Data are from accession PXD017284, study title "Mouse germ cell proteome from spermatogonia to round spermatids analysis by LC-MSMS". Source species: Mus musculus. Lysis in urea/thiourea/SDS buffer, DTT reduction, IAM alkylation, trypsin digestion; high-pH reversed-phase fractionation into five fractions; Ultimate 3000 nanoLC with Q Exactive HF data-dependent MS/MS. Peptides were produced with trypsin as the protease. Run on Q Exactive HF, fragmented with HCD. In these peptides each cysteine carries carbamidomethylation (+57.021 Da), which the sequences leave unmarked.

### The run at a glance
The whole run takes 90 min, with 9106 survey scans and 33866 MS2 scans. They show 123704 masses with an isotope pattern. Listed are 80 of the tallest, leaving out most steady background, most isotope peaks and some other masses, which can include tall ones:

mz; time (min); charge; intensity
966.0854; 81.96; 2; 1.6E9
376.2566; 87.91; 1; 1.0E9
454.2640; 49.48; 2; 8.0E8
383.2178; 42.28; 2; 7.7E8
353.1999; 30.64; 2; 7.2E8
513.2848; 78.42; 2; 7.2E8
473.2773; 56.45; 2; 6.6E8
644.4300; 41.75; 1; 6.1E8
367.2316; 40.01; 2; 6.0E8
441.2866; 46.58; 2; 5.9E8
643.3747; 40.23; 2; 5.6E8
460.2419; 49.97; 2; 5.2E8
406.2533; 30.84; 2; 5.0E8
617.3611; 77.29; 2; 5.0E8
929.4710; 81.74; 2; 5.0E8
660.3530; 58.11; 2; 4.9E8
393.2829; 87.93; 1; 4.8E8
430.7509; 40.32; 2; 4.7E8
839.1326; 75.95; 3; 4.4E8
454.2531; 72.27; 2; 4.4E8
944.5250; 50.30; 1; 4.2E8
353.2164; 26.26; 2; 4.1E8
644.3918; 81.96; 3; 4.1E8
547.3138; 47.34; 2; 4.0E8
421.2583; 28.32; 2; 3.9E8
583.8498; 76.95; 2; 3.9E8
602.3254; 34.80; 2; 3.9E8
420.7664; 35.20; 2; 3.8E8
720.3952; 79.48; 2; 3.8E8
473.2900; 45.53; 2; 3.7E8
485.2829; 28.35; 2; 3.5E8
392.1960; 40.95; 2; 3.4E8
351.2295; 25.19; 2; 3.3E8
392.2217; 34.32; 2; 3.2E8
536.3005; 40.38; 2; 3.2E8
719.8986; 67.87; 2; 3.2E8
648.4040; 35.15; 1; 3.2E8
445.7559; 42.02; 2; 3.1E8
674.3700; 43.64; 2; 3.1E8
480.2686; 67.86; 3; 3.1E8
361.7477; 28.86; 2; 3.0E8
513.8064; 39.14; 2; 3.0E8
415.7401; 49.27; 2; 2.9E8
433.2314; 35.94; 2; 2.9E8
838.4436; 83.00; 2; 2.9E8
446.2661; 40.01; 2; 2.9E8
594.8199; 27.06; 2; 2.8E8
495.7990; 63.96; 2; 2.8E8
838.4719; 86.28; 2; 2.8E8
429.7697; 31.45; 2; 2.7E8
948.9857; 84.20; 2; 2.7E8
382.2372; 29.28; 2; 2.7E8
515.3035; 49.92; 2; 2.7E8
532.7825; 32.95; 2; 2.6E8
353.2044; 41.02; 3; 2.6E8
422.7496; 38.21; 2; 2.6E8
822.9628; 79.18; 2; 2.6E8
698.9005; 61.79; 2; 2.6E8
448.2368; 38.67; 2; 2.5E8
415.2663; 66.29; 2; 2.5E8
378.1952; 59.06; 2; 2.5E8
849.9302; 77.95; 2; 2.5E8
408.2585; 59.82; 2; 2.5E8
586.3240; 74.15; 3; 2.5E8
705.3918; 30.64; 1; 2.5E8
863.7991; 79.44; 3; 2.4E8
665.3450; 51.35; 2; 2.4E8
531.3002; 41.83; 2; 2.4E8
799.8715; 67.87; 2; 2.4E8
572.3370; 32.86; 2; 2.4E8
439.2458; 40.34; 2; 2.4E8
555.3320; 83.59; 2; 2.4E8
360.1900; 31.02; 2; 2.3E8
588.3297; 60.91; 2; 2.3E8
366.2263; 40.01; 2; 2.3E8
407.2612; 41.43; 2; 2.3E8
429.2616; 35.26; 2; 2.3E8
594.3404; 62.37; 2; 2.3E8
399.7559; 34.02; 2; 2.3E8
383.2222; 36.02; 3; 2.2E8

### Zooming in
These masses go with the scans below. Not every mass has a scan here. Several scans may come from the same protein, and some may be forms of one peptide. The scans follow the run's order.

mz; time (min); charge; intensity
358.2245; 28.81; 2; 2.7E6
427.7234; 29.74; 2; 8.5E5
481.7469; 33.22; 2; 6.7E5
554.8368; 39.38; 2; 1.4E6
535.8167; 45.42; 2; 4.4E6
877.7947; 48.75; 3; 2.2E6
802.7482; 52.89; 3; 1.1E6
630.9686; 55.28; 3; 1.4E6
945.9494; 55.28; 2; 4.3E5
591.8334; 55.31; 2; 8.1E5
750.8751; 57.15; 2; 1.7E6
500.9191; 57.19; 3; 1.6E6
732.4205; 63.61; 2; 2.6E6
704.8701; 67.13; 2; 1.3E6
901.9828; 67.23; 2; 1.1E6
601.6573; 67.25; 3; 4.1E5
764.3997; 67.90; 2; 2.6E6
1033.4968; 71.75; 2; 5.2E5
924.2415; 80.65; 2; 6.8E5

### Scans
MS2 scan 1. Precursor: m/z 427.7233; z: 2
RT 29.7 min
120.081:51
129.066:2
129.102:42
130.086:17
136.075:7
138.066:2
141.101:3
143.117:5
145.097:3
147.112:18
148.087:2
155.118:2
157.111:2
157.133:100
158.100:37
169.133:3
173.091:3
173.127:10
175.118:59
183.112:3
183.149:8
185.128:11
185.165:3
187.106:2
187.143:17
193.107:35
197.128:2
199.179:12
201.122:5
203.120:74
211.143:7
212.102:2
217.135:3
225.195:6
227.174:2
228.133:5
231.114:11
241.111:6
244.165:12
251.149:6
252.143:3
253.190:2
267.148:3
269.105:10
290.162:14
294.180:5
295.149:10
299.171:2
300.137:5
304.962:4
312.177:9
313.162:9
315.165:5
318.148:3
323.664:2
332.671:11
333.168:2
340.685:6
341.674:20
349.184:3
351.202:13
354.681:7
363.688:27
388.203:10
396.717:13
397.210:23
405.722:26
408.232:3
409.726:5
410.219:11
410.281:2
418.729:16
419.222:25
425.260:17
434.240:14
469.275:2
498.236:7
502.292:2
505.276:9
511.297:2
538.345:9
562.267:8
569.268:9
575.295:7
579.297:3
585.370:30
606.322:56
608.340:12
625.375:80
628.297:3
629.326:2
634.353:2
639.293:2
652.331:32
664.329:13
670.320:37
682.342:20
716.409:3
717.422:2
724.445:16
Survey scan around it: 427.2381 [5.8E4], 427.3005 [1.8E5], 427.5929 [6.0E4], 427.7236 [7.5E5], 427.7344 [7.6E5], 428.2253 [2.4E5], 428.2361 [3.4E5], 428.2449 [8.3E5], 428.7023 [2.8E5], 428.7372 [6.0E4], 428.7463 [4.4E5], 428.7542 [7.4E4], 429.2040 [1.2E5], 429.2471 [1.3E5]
Labelled peaks: y1 (147.112); y2 (294.180); y3 (351.202); y4 (498.236); y5 (569.268); y6 (670.320); b2 (185.128); y1-H2O (129.102); y1-NH3 (130.086); y4-CH4SO (434.240); y4-NH3++ (241.111); y5-CH4SO (505.276); y6-CH4SO (606.322); a2 (157.133); F immonium (120.081)
Match: AITAM(ox)GFK
Reliability: very high, 99%
Likely interfering peptide: MVSIIHR, 2+, precursor 428.24. Ions: y1 (175.118); b2 (231.114); y2 (312.177); b3 (318.148); y3 (425.260); y4 (538.345); y5 (625.375); y6 (724.445)

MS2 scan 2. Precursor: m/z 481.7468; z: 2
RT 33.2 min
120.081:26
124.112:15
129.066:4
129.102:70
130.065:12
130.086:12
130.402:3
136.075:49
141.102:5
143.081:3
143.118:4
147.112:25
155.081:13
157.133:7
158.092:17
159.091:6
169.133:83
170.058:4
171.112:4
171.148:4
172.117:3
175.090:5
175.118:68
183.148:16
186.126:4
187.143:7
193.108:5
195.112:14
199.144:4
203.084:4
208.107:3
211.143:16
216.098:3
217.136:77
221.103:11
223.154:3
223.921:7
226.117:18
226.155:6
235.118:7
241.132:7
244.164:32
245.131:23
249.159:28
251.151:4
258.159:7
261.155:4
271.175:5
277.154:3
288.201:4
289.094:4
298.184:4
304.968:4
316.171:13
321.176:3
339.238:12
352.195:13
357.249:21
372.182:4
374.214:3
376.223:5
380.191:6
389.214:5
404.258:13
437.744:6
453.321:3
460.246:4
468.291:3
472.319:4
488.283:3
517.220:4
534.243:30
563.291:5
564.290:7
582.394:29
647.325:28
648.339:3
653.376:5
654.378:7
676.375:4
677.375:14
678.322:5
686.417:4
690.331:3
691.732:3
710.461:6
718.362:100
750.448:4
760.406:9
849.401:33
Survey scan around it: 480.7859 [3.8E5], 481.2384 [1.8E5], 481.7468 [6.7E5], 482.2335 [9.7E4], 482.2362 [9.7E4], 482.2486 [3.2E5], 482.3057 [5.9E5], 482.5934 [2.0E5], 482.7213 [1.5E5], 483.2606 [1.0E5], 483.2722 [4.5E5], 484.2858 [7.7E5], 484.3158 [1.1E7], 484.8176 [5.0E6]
Labelled peaks: y1 (175.118); y3 (374.214); y4 (534.243); y5 (647.325); y6 (718.362); y7 (849.401); b2 (245.131); b3 (316.171); y1-NH3 (158.092); y4-NH3 (517.220); a2 (217.136)
Match: IMALCQAR
Reliability: very high, 99%

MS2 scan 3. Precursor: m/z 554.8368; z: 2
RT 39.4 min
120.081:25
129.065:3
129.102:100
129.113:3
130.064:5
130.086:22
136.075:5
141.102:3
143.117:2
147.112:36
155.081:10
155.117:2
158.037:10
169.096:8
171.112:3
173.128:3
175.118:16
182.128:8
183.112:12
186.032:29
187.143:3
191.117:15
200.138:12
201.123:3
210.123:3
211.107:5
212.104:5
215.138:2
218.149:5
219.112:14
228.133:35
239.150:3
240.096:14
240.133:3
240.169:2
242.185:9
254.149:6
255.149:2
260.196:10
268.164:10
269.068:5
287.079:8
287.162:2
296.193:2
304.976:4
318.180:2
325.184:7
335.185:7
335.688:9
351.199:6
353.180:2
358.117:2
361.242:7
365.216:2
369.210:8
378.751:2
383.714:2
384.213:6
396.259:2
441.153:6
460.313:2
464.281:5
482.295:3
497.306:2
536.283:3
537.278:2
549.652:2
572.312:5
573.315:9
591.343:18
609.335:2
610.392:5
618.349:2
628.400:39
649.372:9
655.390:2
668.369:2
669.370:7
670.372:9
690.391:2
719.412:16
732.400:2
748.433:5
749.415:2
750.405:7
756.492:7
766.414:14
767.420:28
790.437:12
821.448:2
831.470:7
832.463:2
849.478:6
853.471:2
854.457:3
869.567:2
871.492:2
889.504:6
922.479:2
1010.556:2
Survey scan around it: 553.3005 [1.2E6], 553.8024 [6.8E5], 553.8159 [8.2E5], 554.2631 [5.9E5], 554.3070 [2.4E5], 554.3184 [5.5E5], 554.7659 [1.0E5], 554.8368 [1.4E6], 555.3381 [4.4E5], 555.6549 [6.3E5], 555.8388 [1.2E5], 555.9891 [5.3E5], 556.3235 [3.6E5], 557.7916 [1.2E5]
Labelled peaks: y1 (147.112); y2 (260.196); y3 (361.242); y4 (460.313); y6 (628.400); y7 (756.492); y7++ (378.751); y8 (869.567); b2 (240.096); b3 (353.180); b6 (649.372); b6++ (325.184); b7 (748.433); b8 (849.478); y1-H2O (129.102); y1-NH3 (130.086); y2-H2O (242.185); y6-H2O (610.392); b8-H2O (831.470); b8-NH3 (832.463); a2 (212.104); int(PAV) (268.164); int(PAVT) (369.210); int(KPAV) (396.259); int(PAVTI) (482.295)
Match: (pyro)-QQIKPAVTIK
Reliability: very high, 99%

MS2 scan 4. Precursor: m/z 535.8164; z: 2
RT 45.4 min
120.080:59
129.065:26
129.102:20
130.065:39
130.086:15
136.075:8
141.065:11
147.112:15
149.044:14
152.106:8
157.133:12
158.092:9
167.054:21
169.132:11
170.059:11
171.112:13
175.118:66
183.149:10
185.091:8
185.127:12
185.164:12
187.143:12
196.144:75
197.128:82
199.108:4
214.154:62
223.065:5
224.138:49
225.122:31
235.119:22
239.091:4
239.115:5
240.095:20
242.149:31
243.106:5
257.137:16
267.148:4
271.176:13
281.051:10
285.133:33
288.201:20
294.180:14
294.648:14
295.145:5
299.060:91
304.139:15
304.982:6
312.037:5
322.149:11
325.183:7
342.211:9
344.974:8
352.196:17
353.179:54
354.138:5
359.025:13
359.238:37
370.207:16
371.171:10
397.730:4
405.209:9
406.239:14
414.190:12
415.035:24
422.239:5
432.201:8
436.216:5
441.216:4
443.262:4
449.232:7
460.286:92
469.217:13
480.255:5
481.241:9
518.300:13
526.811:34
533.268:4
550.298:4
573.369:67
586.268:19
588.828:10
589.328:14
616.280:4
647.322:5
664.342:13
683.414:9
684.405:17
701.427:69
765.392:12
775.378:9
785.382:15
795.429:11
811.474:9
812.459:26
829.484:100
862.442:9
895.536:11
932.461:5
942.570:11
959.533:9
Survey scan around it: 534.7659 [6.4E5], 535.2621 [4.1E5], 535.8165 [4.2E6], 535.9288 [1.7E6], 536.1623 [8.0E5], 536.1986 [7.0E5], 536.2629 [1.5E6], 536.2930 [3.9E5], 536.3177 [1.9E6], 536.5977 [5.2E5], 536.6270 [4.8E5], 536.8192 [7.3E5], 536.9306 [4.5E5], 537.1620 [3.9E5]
Labelled peaks: y1 (175.118); y2 (288.201); y3 (359.238); y4 (460.286); y5 (573.369); y6 (701.427); y7 (829.484); y8 (942.570); b2 (242.149); b3 (370.207); y1-NH3 (158.092); y2-NH3 (271.176); y4-NH3 (443.262); y6-H2O (683.414); y6-NH3 (684.405); y7-H2O (811.474); y7-NH3 (812.459); y7-H2O++ (406.239); b2-H2O (224.138); b2-NH3 (225.122); b3-H2O (352.196); b3-NH3 (353.179); b4-H2O (480.255); b4-NH3 (481.241); a2 (214.154); a3 (342.211); parent-H2O++ (526.811); int(AL-CO) (157.133); int(AL) (185.127)
Match: QLQQLTALR
Reliability: very high, 99%

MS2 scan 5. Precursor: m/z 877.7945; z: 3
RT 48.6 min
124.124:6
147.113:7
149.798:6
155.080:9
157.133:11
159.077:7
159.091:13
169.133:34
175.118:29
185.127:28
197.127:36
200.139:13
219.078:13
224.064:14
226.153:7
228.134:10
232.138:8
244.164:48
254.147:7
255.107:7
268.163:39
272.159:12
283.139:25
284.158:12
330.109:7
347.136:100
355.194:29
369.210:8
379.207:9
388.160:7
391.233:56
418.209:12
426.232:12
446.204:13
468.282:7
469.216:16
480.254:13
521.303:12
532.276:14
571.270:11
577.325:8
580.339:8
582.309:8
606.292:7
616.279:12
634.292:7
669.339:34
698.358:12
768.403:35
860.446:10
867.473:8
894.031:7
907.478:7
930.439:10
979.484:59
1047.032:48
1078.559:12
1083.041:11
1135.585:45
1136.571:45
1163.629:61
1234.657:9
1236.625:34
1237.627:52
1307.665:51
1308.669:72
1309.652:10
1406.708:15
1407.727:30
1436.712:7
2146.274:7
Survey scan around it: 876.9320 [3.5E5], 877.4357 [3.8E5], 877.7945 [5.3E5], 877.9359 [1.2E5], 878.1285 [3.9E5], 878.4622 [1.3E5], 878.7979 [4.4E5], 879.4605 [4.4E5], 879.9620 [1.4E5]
Labelled peaks: y1 (175.118); y4 (532.276); y5 (669.339); y6 (768.403); y7 (867.473); y10 (1163.629); y10++ (582.309); y11 (1234.657); y21++ (1047.032); b2 (185.127); b3 (272.159); b4 (369.210); b5 (468.282); b3-H2O (254.147); b6-H2O (521.303); a2 (157.133); a3 (244.164); int(PVA) (268.163); int(SPV) (284.158); int(ASPV) (355.194)
Match: LASPVAPGTLTTSGGSAPAQVVHTQQR
Reliability: high, 90%
Likely interfering peptide: M(ox)AQVATGVGSNQITFGR, 2+, precursor 876.93. Ions: b2 (219.078); y2 (232.138); b3 (347.136); y3 (379.207); b4 (446.204); y4 (480.254); y9 (979.484); y10 (1078.559); y12 (1236.625); y13 (1307.665)

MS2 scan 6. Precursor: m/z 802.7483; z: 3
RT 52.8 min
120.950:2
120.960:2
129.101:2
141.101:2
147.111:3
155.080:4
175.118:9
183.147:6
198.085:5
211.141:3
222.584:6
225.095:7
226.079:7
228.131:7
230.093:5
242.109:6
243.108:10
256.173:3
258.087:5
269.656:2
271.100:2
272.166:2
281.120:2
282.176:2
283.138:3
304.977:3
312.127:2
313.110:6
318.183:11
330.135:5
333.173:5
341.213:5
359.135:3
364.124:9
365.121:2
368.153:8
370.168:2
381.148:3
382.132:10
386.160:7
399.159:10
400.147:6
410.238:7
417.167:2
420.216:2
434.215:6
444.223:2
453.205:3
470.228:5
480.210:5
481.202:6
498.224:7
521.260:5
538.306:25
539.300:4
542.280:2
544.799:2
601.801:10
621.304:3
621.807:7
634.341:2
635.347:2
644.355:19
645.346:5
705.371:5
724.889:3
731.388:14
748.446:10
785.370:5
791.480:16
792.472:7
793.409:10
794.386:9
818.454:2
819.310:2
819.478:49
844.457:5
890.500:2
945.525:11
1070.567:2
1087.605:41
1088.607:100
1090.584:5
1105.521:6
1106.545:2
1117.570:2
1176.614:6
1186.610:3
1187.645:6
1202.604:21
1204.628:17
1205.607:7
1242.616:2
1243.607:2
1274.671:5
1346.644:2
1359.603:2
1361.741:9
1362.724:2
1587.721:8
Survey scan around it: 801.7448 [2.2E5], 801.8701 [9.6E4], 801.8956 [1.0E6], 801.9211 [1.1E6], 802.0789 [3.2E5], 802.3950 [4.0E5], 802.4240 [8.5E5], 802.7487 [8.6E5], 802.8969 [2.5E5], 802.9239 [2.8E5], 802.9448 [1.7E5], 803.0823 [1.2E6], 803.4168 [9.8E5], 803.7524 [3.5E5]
Labelled peaks: y1 (147.111); y3 (333.173); y4 (434.215); y6 (644.355); y7 (731.388); y8 (844.457); y9 (945.525); y11 (1202.604); y11++ (601.801); y13 (1346.644); y16++ (794.386); b2 (256.173); b5 (538.306); b5++ (269.656); b6 (635.347); b6++ (318.183); b7 (748.446); b8 (819.478); b8++ (410.238); b13 (1204.628); y1-H2O (129.101); y16-H2O++ (785.370); b13-H2O (1186.610); a8 (791.480); int(PGS) (242.109); int(PLA) (282.176); int(PGQ) (283.138); int(PCT) (359.135)
Match: RVPGQPLAPGSGSPCTLSPLTGEK
Reliability: very high, 99%

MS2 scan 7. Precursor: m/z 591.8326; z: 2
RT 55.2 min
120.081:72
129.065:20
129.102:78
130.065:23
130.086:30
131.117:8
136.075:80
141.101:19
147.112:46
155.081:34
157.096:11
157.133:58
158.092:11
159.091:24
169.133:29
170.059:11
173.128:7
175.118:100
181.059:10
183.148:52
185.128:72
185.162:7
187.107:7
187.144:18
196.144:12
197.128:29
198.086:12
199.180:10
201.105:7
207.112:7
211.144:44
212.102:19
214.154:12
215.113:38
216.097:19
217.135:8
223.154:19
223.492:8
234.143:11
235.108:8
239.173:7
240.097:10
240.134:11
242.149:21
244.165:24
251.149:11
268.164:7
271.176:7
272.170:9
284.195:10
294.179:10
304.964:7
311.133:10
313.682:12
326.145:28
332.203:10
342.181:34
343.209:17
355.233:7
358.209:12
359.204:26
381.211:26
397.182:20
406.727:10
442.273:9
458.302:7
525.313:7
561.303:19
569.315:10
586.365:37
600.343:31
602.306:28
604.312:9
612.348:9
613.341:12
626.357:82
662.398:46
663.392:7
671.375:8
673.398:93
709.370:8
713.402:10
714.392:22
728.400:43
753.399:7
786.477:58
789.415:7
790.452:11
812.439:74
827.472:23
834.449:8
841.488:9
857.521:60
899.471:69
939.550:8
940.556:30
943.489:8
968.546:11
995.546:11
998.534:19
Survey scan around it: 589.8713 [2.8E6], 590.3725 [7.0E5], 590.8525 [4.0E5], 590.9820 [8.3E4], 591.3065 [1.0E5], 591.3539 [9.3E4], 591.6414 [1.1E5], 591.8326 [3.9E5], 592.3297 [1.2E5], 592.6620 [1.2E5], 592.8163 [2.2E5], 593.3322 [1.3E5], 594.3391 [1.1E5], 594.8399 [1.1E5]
Labelled peaks: y1 (175.118); y3 (343.209); y4 (442.273); y5 (602.306); y7 (812.439); y7++ (406.727); y8 (899.471); y9 (998.534); b2 (185.128); b3 (284.195); y1-NH3 (158.092); a2 (157.133); int(VPA) (268.164)
Match: ALVSPLCVPAR
Reliability: very high, 99%

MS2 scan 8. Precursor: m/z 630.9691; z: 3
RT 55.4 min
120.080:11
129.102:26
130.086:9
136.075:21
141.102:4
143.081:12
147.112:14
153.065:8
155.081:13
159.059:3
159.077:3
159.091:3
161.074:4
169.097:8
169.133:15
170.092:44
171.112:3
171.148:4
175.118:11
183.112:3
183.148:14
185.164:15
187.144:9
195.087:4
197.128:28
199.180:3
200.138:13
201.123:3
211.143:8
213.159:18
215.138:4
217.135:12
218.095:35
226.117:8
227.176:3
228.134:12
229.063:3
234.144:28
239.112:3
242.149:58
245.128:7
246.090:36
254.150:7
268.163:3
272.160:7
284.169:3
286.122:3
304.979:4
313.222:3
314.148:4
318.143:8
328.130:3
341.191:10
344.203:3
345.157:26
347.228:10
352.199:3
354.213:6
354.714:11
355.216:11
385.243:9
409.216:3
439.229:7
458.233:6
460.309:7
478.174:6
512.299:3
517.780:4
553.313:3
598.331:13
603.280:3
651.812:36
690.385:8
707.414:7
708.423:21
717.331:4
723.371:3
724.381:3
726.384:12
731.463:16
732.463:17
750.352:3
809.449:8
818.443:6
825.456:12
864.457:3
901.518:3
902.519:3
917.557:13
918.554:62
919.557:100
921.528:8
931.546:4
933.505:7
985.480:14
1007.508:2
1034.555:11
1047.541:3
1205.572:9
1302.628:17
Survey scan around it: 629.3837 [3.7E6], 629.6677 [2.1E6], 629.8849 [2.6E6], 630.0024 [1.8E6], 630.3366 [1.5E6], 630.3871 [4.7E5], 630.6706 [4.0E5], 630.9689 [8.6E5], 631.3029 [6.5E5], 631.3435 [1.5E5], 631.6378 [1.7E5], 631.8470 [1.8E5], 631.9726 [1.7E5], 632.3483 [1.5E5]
Labelled peaks: y1 (147.112); y2 (284.169); y3 (341.191); y6 (598.331); y7 (726.384); y8 (825.456); y9 (985.480); y11 (1205.572); y11++ (603.280); y12 (1302.628); y12++ (651.812); y13++ (717.331); b2 (246.090); b3 (345.157); b4 (458.233); y1-H2O (129.102); y1-NH3 (130.086); b2-NH3 (229.063); b3-NH3 (328.130); a2 (218.095); int(MPG) (286.122); int(PGY) (318.143); int(PGYC) (478.174); Y immonium (136.075)
Match: NMVIMPGYCVQGTVGHK
Reliability: very high, 99%

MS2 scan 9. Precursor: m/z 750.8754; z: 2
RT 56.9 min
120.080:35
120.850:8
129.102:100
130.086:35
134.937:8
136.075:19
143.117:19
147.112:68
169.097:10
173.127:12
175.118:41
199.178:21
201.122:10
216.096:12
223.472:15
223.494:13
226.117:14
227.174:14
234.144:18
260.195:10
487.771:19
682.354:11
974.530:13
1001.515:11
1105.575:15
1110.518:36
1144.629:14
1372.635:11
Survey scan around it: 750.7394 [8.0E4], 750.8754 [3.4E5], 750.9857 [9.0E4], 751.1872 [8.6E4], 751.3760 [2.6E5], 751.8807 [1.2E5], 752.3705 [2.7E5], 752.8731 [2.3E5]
Labelled peaks: y1 (147.112); y2 (260.195); y8 (1001.515); y12 (1372.635); b10 (1110.518); y1-H2O (129.102); y1-NH3 (130.086); b2-NH3 (169.097); F immonium (120.080)
Match: KGEANFFTSQMIK
Reliability: high, 90%

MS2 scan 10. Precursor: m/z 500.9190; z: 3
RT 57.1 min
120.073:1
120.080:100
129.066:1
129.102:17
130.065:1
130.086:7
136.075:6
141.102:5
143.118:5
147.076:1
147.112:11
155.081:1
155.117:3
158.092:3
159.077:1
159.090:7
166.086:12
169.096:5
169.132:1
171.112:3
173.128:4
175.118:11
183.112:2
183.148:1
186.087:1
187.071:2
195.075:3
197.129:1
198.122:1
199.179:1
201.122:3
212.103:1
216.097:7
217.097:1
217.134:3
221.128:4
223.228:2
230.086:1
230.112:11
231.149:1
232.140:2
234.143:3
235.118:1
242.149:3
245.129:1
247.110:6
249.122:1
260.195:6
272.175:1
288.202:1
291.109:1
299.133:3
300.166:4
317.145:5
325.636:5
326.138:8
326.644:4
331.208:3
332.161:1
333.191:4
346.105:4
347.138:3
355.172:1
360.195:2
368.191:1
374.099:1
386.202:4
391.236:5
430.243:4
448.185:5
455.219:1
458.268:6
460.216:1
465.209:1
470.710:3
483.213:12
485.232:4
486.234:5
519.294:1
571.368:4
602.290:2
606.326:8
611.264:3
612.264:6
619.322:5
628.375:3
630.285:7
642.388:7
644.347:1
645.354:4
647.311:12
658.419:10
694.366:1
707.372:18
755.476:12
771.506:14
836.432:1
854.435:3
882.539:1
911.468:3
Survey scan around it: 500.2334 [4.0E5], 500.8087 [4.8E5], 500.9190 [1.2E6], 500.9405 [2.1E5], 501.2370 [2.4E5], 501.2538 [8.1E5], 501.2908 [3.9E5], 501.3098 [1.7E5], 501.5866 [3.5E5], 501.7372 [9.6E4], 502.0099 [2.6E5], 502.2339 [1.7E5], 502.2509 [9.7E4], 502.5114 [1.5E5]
Labelled peaks: y1 (147.112); y2 (260.195); y3 (391.236); y4 (519.294); y5 (606.326); y6 (707.372); y7 (854.435); b4 (386.202); b6 (647.311); y1-H2O (129.102); y1-NH3 (130.086); y7-H2O (836.432); b2-NH3 (169.096); b4-H2O (368.191); b5-NH3 (483.213); b6-NH3 (630.285); a6 (619.322); int(TSQ-H2O) (299.133); int(TSQ) (317.145); int(SQM) (347.138); int(TSQM) (448.185); F immonium (120.080)
Match: KGEANFFTSQMIK
Reliability: very high, 99%

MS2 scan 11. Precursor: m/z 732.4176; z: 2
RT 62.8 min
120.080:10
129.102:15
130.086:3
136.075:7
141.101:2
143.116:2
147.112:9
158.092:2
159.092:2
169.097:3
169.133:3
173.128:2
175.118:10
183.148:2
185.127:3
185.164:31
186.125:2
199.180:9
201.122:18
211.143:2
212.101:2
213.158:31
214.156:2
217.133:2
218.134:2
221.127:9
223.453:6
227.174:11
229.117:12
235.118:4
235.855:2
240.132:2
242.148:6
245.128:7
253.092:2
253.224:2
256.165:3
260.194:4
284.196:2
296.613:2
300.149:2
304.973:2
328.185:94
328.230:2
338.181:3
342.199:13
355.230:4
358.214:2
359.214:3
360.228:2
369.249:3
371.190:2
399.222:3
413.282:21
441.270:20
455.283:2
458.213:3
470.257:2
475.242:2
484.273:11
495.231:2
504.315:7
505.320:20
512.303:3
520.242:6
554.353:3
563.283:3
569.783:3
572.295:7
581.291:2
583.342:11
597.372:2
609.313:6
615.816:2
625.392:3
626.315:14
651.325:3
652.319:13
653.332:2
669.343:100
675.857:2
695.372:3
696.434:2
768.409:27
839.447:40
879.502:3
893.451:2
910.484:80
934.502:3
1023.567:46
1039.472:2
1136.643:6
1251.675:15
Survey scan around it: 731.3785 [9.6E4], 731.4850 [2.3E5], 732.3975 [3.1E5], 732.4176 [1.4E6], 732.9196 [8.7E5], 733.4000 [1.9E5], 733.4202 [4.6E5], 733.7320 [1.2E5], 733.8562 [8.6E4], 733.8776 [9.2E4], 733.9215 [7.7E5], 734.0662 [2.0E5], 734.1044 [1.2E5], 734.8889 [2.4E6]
Labelled peaks: y1 (175.118); y2 (338.181); y3 (475.242); y4 (572.295); y5 (669.343); y6 (768.409); y7 (839.447); y8 (910.484); y9 (1023.567); y10 (1136.643); y11 (1251.675); b2 (213.158); b3 (328.185); b4 (441.270); b5 (554.353); b6 (625.392); b7 (696.434); y1-NH3 (158.092); y3-NH3 (458.213); y5-NH3 (652.319); y8-NH3 (893.451); a2 (185.164); int(IA) (185.127); int(II-CO) (199.180); int(DI-CO) (201.122); int(II) (227.174); int(DI) (229.117); int(PH) (235.118); int(AAV) (242.148); int(IAA) (256.165); int(DII) (342.199); int(IAAV) (355.230); int(IIAA) (369.249); int(PPHY) (495.231); Y immonium (136.075)
Match: LVDIIAAVPPHYR
Reliability: very high, 99%

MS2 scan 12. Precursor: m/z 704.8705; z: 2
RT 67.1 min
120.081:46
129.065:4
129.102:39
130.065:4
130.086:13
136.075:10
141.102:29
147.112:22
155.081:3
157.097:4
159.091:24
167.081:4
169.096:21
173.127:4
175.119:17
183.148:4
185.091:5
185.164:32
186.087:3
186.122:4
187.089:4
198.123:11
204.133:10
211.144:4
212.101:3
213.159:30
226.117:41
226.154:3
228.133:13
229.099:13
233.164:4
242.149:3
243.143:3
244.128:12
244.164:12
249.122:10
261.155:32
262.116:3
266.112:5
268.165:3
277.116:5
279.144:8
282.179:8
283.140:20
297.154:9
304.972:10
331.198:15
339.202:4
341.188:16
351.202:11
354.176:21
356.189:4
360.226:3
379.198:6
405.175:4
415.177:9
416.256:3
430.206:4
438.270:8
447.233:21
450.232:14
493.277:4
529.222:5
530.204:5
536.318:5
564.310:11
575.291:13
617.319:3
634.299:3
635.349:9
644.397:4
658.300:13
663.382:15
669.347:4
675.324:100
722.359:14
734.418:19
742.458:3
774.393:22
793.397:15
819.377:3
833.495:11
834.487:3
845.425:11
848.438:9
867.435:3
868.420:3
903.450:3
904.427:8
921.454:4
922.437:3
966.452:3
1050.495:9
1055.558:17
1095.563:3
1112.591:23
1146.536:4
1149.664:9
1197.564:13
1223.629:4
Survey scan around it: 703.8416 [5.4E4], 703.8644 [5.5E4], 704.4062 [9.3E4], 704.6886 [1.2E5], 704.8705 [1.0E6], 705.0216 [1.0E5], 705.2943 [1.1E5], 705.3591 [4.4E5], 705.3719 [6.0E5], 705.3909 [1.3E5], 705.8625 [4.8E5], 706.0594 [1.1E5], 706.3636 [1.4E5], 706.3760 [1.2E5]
Labelled peaks: y1 (147.112); y2 (261.155); y3 (447.233); y5 (675.324); y6 (774.393); y7 (845.425); y9 (1055.558); y10 (1112.591); y12++ (669.347); b2 (169.096); b3 (297.154); b4 (354.176); b6 (564.310); b7 (635.349); b8 (734.418); y1-H2O (129.102); y1-NH3 (130.086); y2-H2O (243.143); y2-NH3 (244.128); y3-NH3 (430.206); y5-NH3 (658.300); y10-NH3 (1095.563); y11-NH3 (1223.629); b3-H2O (279.144); a2 (141.102); a6 (536.318); int(GP) (155.081); int(PL-CO) (183.148); int(QG) (186.087); int(PQ-CO) (198.123); int(PL) (211.144); int(PQ) (226.117); int(PM) (229.099); int(GPL) (268.165); int(PLA) (282.179); int(PQG) (283.140); int(GPLA) (339.202); int(PMW) (415.177); int(PQGPL) (493.277); int(PMWN) (529.222); W immonium (159.091)
Match: APQGPLAVPMWNK
Reliability: very high, 99%

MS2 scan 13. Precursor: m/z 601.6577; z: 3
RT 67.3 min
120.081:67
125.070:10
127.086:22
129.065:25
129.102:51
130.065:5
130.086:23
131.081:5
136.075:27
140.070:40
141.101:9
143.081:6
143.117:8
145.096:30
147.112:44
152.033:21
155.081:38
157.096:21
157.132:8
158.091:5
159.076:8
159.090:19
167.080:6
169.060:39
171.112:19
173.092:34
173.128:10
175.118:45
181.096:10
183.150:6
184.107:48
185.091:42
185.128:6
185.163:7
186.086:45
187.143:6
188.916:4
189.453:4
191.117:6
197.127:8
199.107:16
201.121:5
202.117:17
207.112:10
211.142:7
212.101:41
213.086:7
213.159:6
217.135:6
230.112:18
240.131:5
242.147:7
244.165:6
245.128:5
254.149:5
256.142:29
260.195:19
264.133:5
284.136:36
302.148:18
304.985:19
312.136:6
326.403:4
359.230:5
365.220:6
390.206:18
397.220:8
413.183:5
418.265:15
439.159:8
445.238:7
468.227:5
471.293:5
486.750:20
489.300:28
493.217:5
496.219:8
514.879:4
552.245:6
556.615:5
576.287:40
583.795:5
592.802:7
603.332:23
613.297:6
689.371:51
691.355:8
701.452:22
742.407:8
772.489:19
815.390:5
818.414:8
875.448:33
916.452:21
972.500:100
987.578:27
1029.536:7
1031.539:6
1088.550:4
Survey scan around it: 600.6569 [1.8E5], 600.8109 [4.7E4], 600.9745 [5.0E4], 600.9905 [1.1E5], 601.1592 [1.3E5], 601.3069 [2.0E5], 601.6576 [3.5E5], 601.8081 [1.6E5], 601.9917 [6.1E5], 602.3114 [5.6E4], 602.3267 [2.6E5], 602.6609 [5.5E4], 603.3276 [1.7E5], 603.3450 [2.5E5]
Labelled peaks: y1 (147.112); y2 (260.195); y4 (418.265); y5 (489.300); y7 (701.452); y8 (772.489); y11 (987.578); b2 (186.086); y1-H2O (129.102); y1-NH3 (130.086); y4-NH3++ (201.121); y5-H2O (471.293); b2-NH3 (169.060); a2 (158.091)
Match: GQPTMTTVGSAAVLAGTIK
Reliability: high, 90%

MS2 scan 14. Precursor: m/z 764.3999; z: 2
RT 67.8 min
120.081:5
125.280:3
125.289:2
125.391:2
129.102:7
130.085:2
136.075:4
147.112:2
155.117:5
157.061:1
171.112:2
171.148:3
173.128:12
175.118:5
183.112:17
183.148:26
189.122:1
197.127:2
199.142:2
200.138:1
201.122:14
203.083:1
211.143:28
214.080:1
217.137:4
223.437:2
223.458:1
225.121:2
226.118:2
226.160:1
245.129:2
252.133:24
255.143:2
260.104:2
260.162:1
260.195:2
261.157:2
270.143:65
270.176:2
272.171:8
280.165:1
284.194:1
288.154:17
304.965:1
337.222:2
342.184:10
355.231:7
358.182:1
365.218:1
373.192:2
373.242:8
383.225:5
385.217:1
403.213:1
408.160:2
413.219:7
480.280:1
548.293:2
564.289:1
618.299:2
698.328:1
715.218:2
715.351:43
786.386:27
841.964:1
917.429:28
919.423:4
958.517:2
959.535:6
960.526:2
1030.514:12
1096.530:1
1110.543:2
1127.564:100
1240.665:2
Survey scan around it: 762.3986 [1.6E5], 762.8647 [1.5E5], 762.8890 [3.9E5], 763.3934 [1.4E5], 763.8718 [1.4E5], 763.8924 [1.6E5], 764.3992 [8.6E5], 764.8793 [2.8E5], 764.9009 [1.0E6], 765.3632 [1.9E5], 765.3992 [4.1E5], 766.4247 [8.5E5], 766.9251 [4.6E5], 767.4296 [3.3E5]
Labelled peaks: y1 (175.118); y2 (272.171); y3 (403.213); y5 (618.299); y6 (715.351); y7 (786.386); y8 (917.429); y9 (1030.514); y10 (1127.564); y10++ (564.289); b2 (201.122); b3 (288.154); y2-NH3 (255.143); y6-NH3 (698.328); y10-NH3 (1110.543); b2-H2O (183.112); b3-H2O (270.143); b4-H2O (383.225); b5-H2O (480.280); a2 (173.128); a3 (260.162); int(LP-CO) (183.148); int(MA) (203.083); int(LP) (211.143); int(LM-CO) (217.137); int(PQ) (226.118); int(LM) (245.129); int(PLM) (342.184); int(PLMA) (413.219)
Match: LSSLPLMAPQSMPR
Reliability: very high, 99%

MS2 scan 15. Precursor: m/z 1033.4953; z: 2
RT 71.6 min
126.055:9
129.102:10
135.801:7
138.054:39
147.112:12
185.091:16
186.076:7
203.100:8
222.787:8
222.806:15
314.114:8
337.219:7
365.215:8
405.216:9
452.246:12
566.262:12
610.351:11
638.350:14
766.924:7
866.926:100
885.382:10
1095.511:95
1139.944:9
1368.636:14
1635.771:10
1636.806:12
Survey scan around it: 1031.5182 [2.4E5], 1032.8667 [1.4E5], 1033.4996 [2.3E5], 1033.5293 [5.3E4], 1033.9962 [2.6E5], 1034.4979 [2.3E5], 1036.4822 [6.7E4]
Labelled peaks: y1 (147.112); y6 (566.262); y9 (885.382); y11 (1095.511); y14 (1368.636); y17 (1635.771); y18++ (866.926); b2 (203.100); y1-H2O (129.102); b2-H2O (185.091); int(PPGL) (365.215); int(PPGLS) (452.246)
Match: TTMPPGLSSVPLTSMGSSGMK
Reliability: high, 90%

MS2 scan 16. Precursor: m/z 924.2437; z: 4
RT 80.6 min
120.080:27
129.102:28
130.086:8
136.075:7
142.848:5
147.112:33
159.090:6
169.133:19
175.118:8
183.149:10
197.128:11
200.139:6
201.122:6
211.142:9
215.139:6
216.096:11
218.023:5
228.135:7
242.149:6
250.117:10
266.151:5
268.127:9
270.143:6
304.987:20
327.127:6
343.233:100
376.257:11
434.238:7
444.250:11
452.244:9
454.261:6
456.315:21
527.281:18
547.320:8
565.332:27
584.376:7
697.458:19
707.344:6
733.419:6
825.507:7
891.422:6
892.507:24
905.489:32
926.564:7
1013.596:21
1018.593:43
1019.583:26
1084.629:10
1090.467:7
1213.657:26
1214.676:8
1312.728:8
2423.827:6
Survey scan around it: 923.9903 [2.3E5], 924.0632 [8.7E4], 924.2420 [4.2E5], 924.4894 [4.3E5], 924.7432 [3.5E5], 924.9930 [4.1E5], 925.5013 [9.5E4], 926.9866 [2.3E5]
Labelled peaks: y1 (147.112); y3 (343.233); y4 (456.315); y5 (584.376); y6 (697.458); y7 (825.507); y8 (926.564); y9 (1013.596); y10 (1084.629); y11 (1213.657); y12 (1312.728); b2 (211.142); b6 (565.332); b8 (733.419); b11 (1018.593); y1-H2O (129.102); y1-NH3 (130.086); b6-H2O (547.320); a2 (183.149); int(VP-CO) (169.133); int(VP) (197.128); int(TL) (215.139); int(SQ) (216.096); int(LQ) (242.149); int(PPA) (266.151); int(PAT) (270.143); int(PATAL) (454.261); int(PSTLQ) (527.281); F immonium (120.080)
Match: LPPASVPATALPSTLQFSQQSQMVEASTQLQIPVK picked at isotope +1
Reliability: high, 85%
Not ruled out: something else, very low, 15%

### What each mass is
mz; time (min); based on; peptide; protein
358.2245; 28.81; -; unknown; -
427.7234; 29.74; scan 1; AITAM(ox)GFK; Ddx27
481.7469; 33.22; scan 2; IMALCQAR; Guf1
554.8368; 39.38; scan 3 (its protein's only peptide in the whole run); (pyro)-QQIKPAVTIK; Commd2 (rests on one peptide)
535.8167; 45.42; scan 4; QLQQLTALR; Ep400
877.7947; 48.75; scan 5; LASPVAPGTLTTSGGSAPAQVVHTQQR; Ep400
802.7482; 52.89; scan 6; RVPGQPLAPGSGSPCTLSPLTGEK; Gtse1
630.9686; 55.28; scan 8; NMVIMPGYCVQGTVGHK; Ints11
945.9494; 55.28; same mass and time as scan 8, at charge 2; NMVIMPGYCVQGTVGHK; Ints11
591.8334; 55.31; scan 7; ALVSPLCVPAR; Gtse1
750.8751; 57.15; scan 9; KGEANFFTSQMIK; Ints11
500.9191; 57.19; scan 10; KGEANFFTSQMIK; Ints11
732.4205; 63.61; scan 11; LVDIIAAVPPHYR; Elp3
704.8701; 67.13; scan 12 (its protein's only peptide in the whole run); APQGPLAVPMWNK; Ibtk (rests on one peptide)
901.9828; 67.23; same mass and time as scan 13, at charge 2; GQPTMTTVGSAAVLAGTIK; Ep400
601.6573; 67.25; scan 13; GQPTMTTVGSAAVLAGTIK; Ep400
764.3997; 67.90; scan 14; LSSLPLMAPQSMPR; Gtse1
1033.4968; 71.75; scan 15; TTMPPGLSSVPLTSMGSSGMK; Ep400
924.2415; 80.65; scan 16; LPPASVPATALPSTLQFSQQSQMVEASTQLQIPVK picked at isotope +1; Ep400

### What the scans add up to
- Scans 4, 5, 13, 15 and 16: 5 peptides of E1A-binding protein p400 (Ep400, Q8CHI8). These scans cover residues 325-345, 595-629, 1791-1799, 2529-2547 and 2584-2610 of its 3072 residues.
- Scans 6, 7 and 14: 3 peptides of G2 and S phase-expressed protein 1 (Gtse1, Q8R080). These scans cover residues 56-79 and 524-548 of its 741 residues.
- Scans 8, 9 and 10: 2 peptides of Integrator complex subunit 11 (Ints11, Q9CWS4). These scans cover residues 115-127 and 346-362 of its 600 residues.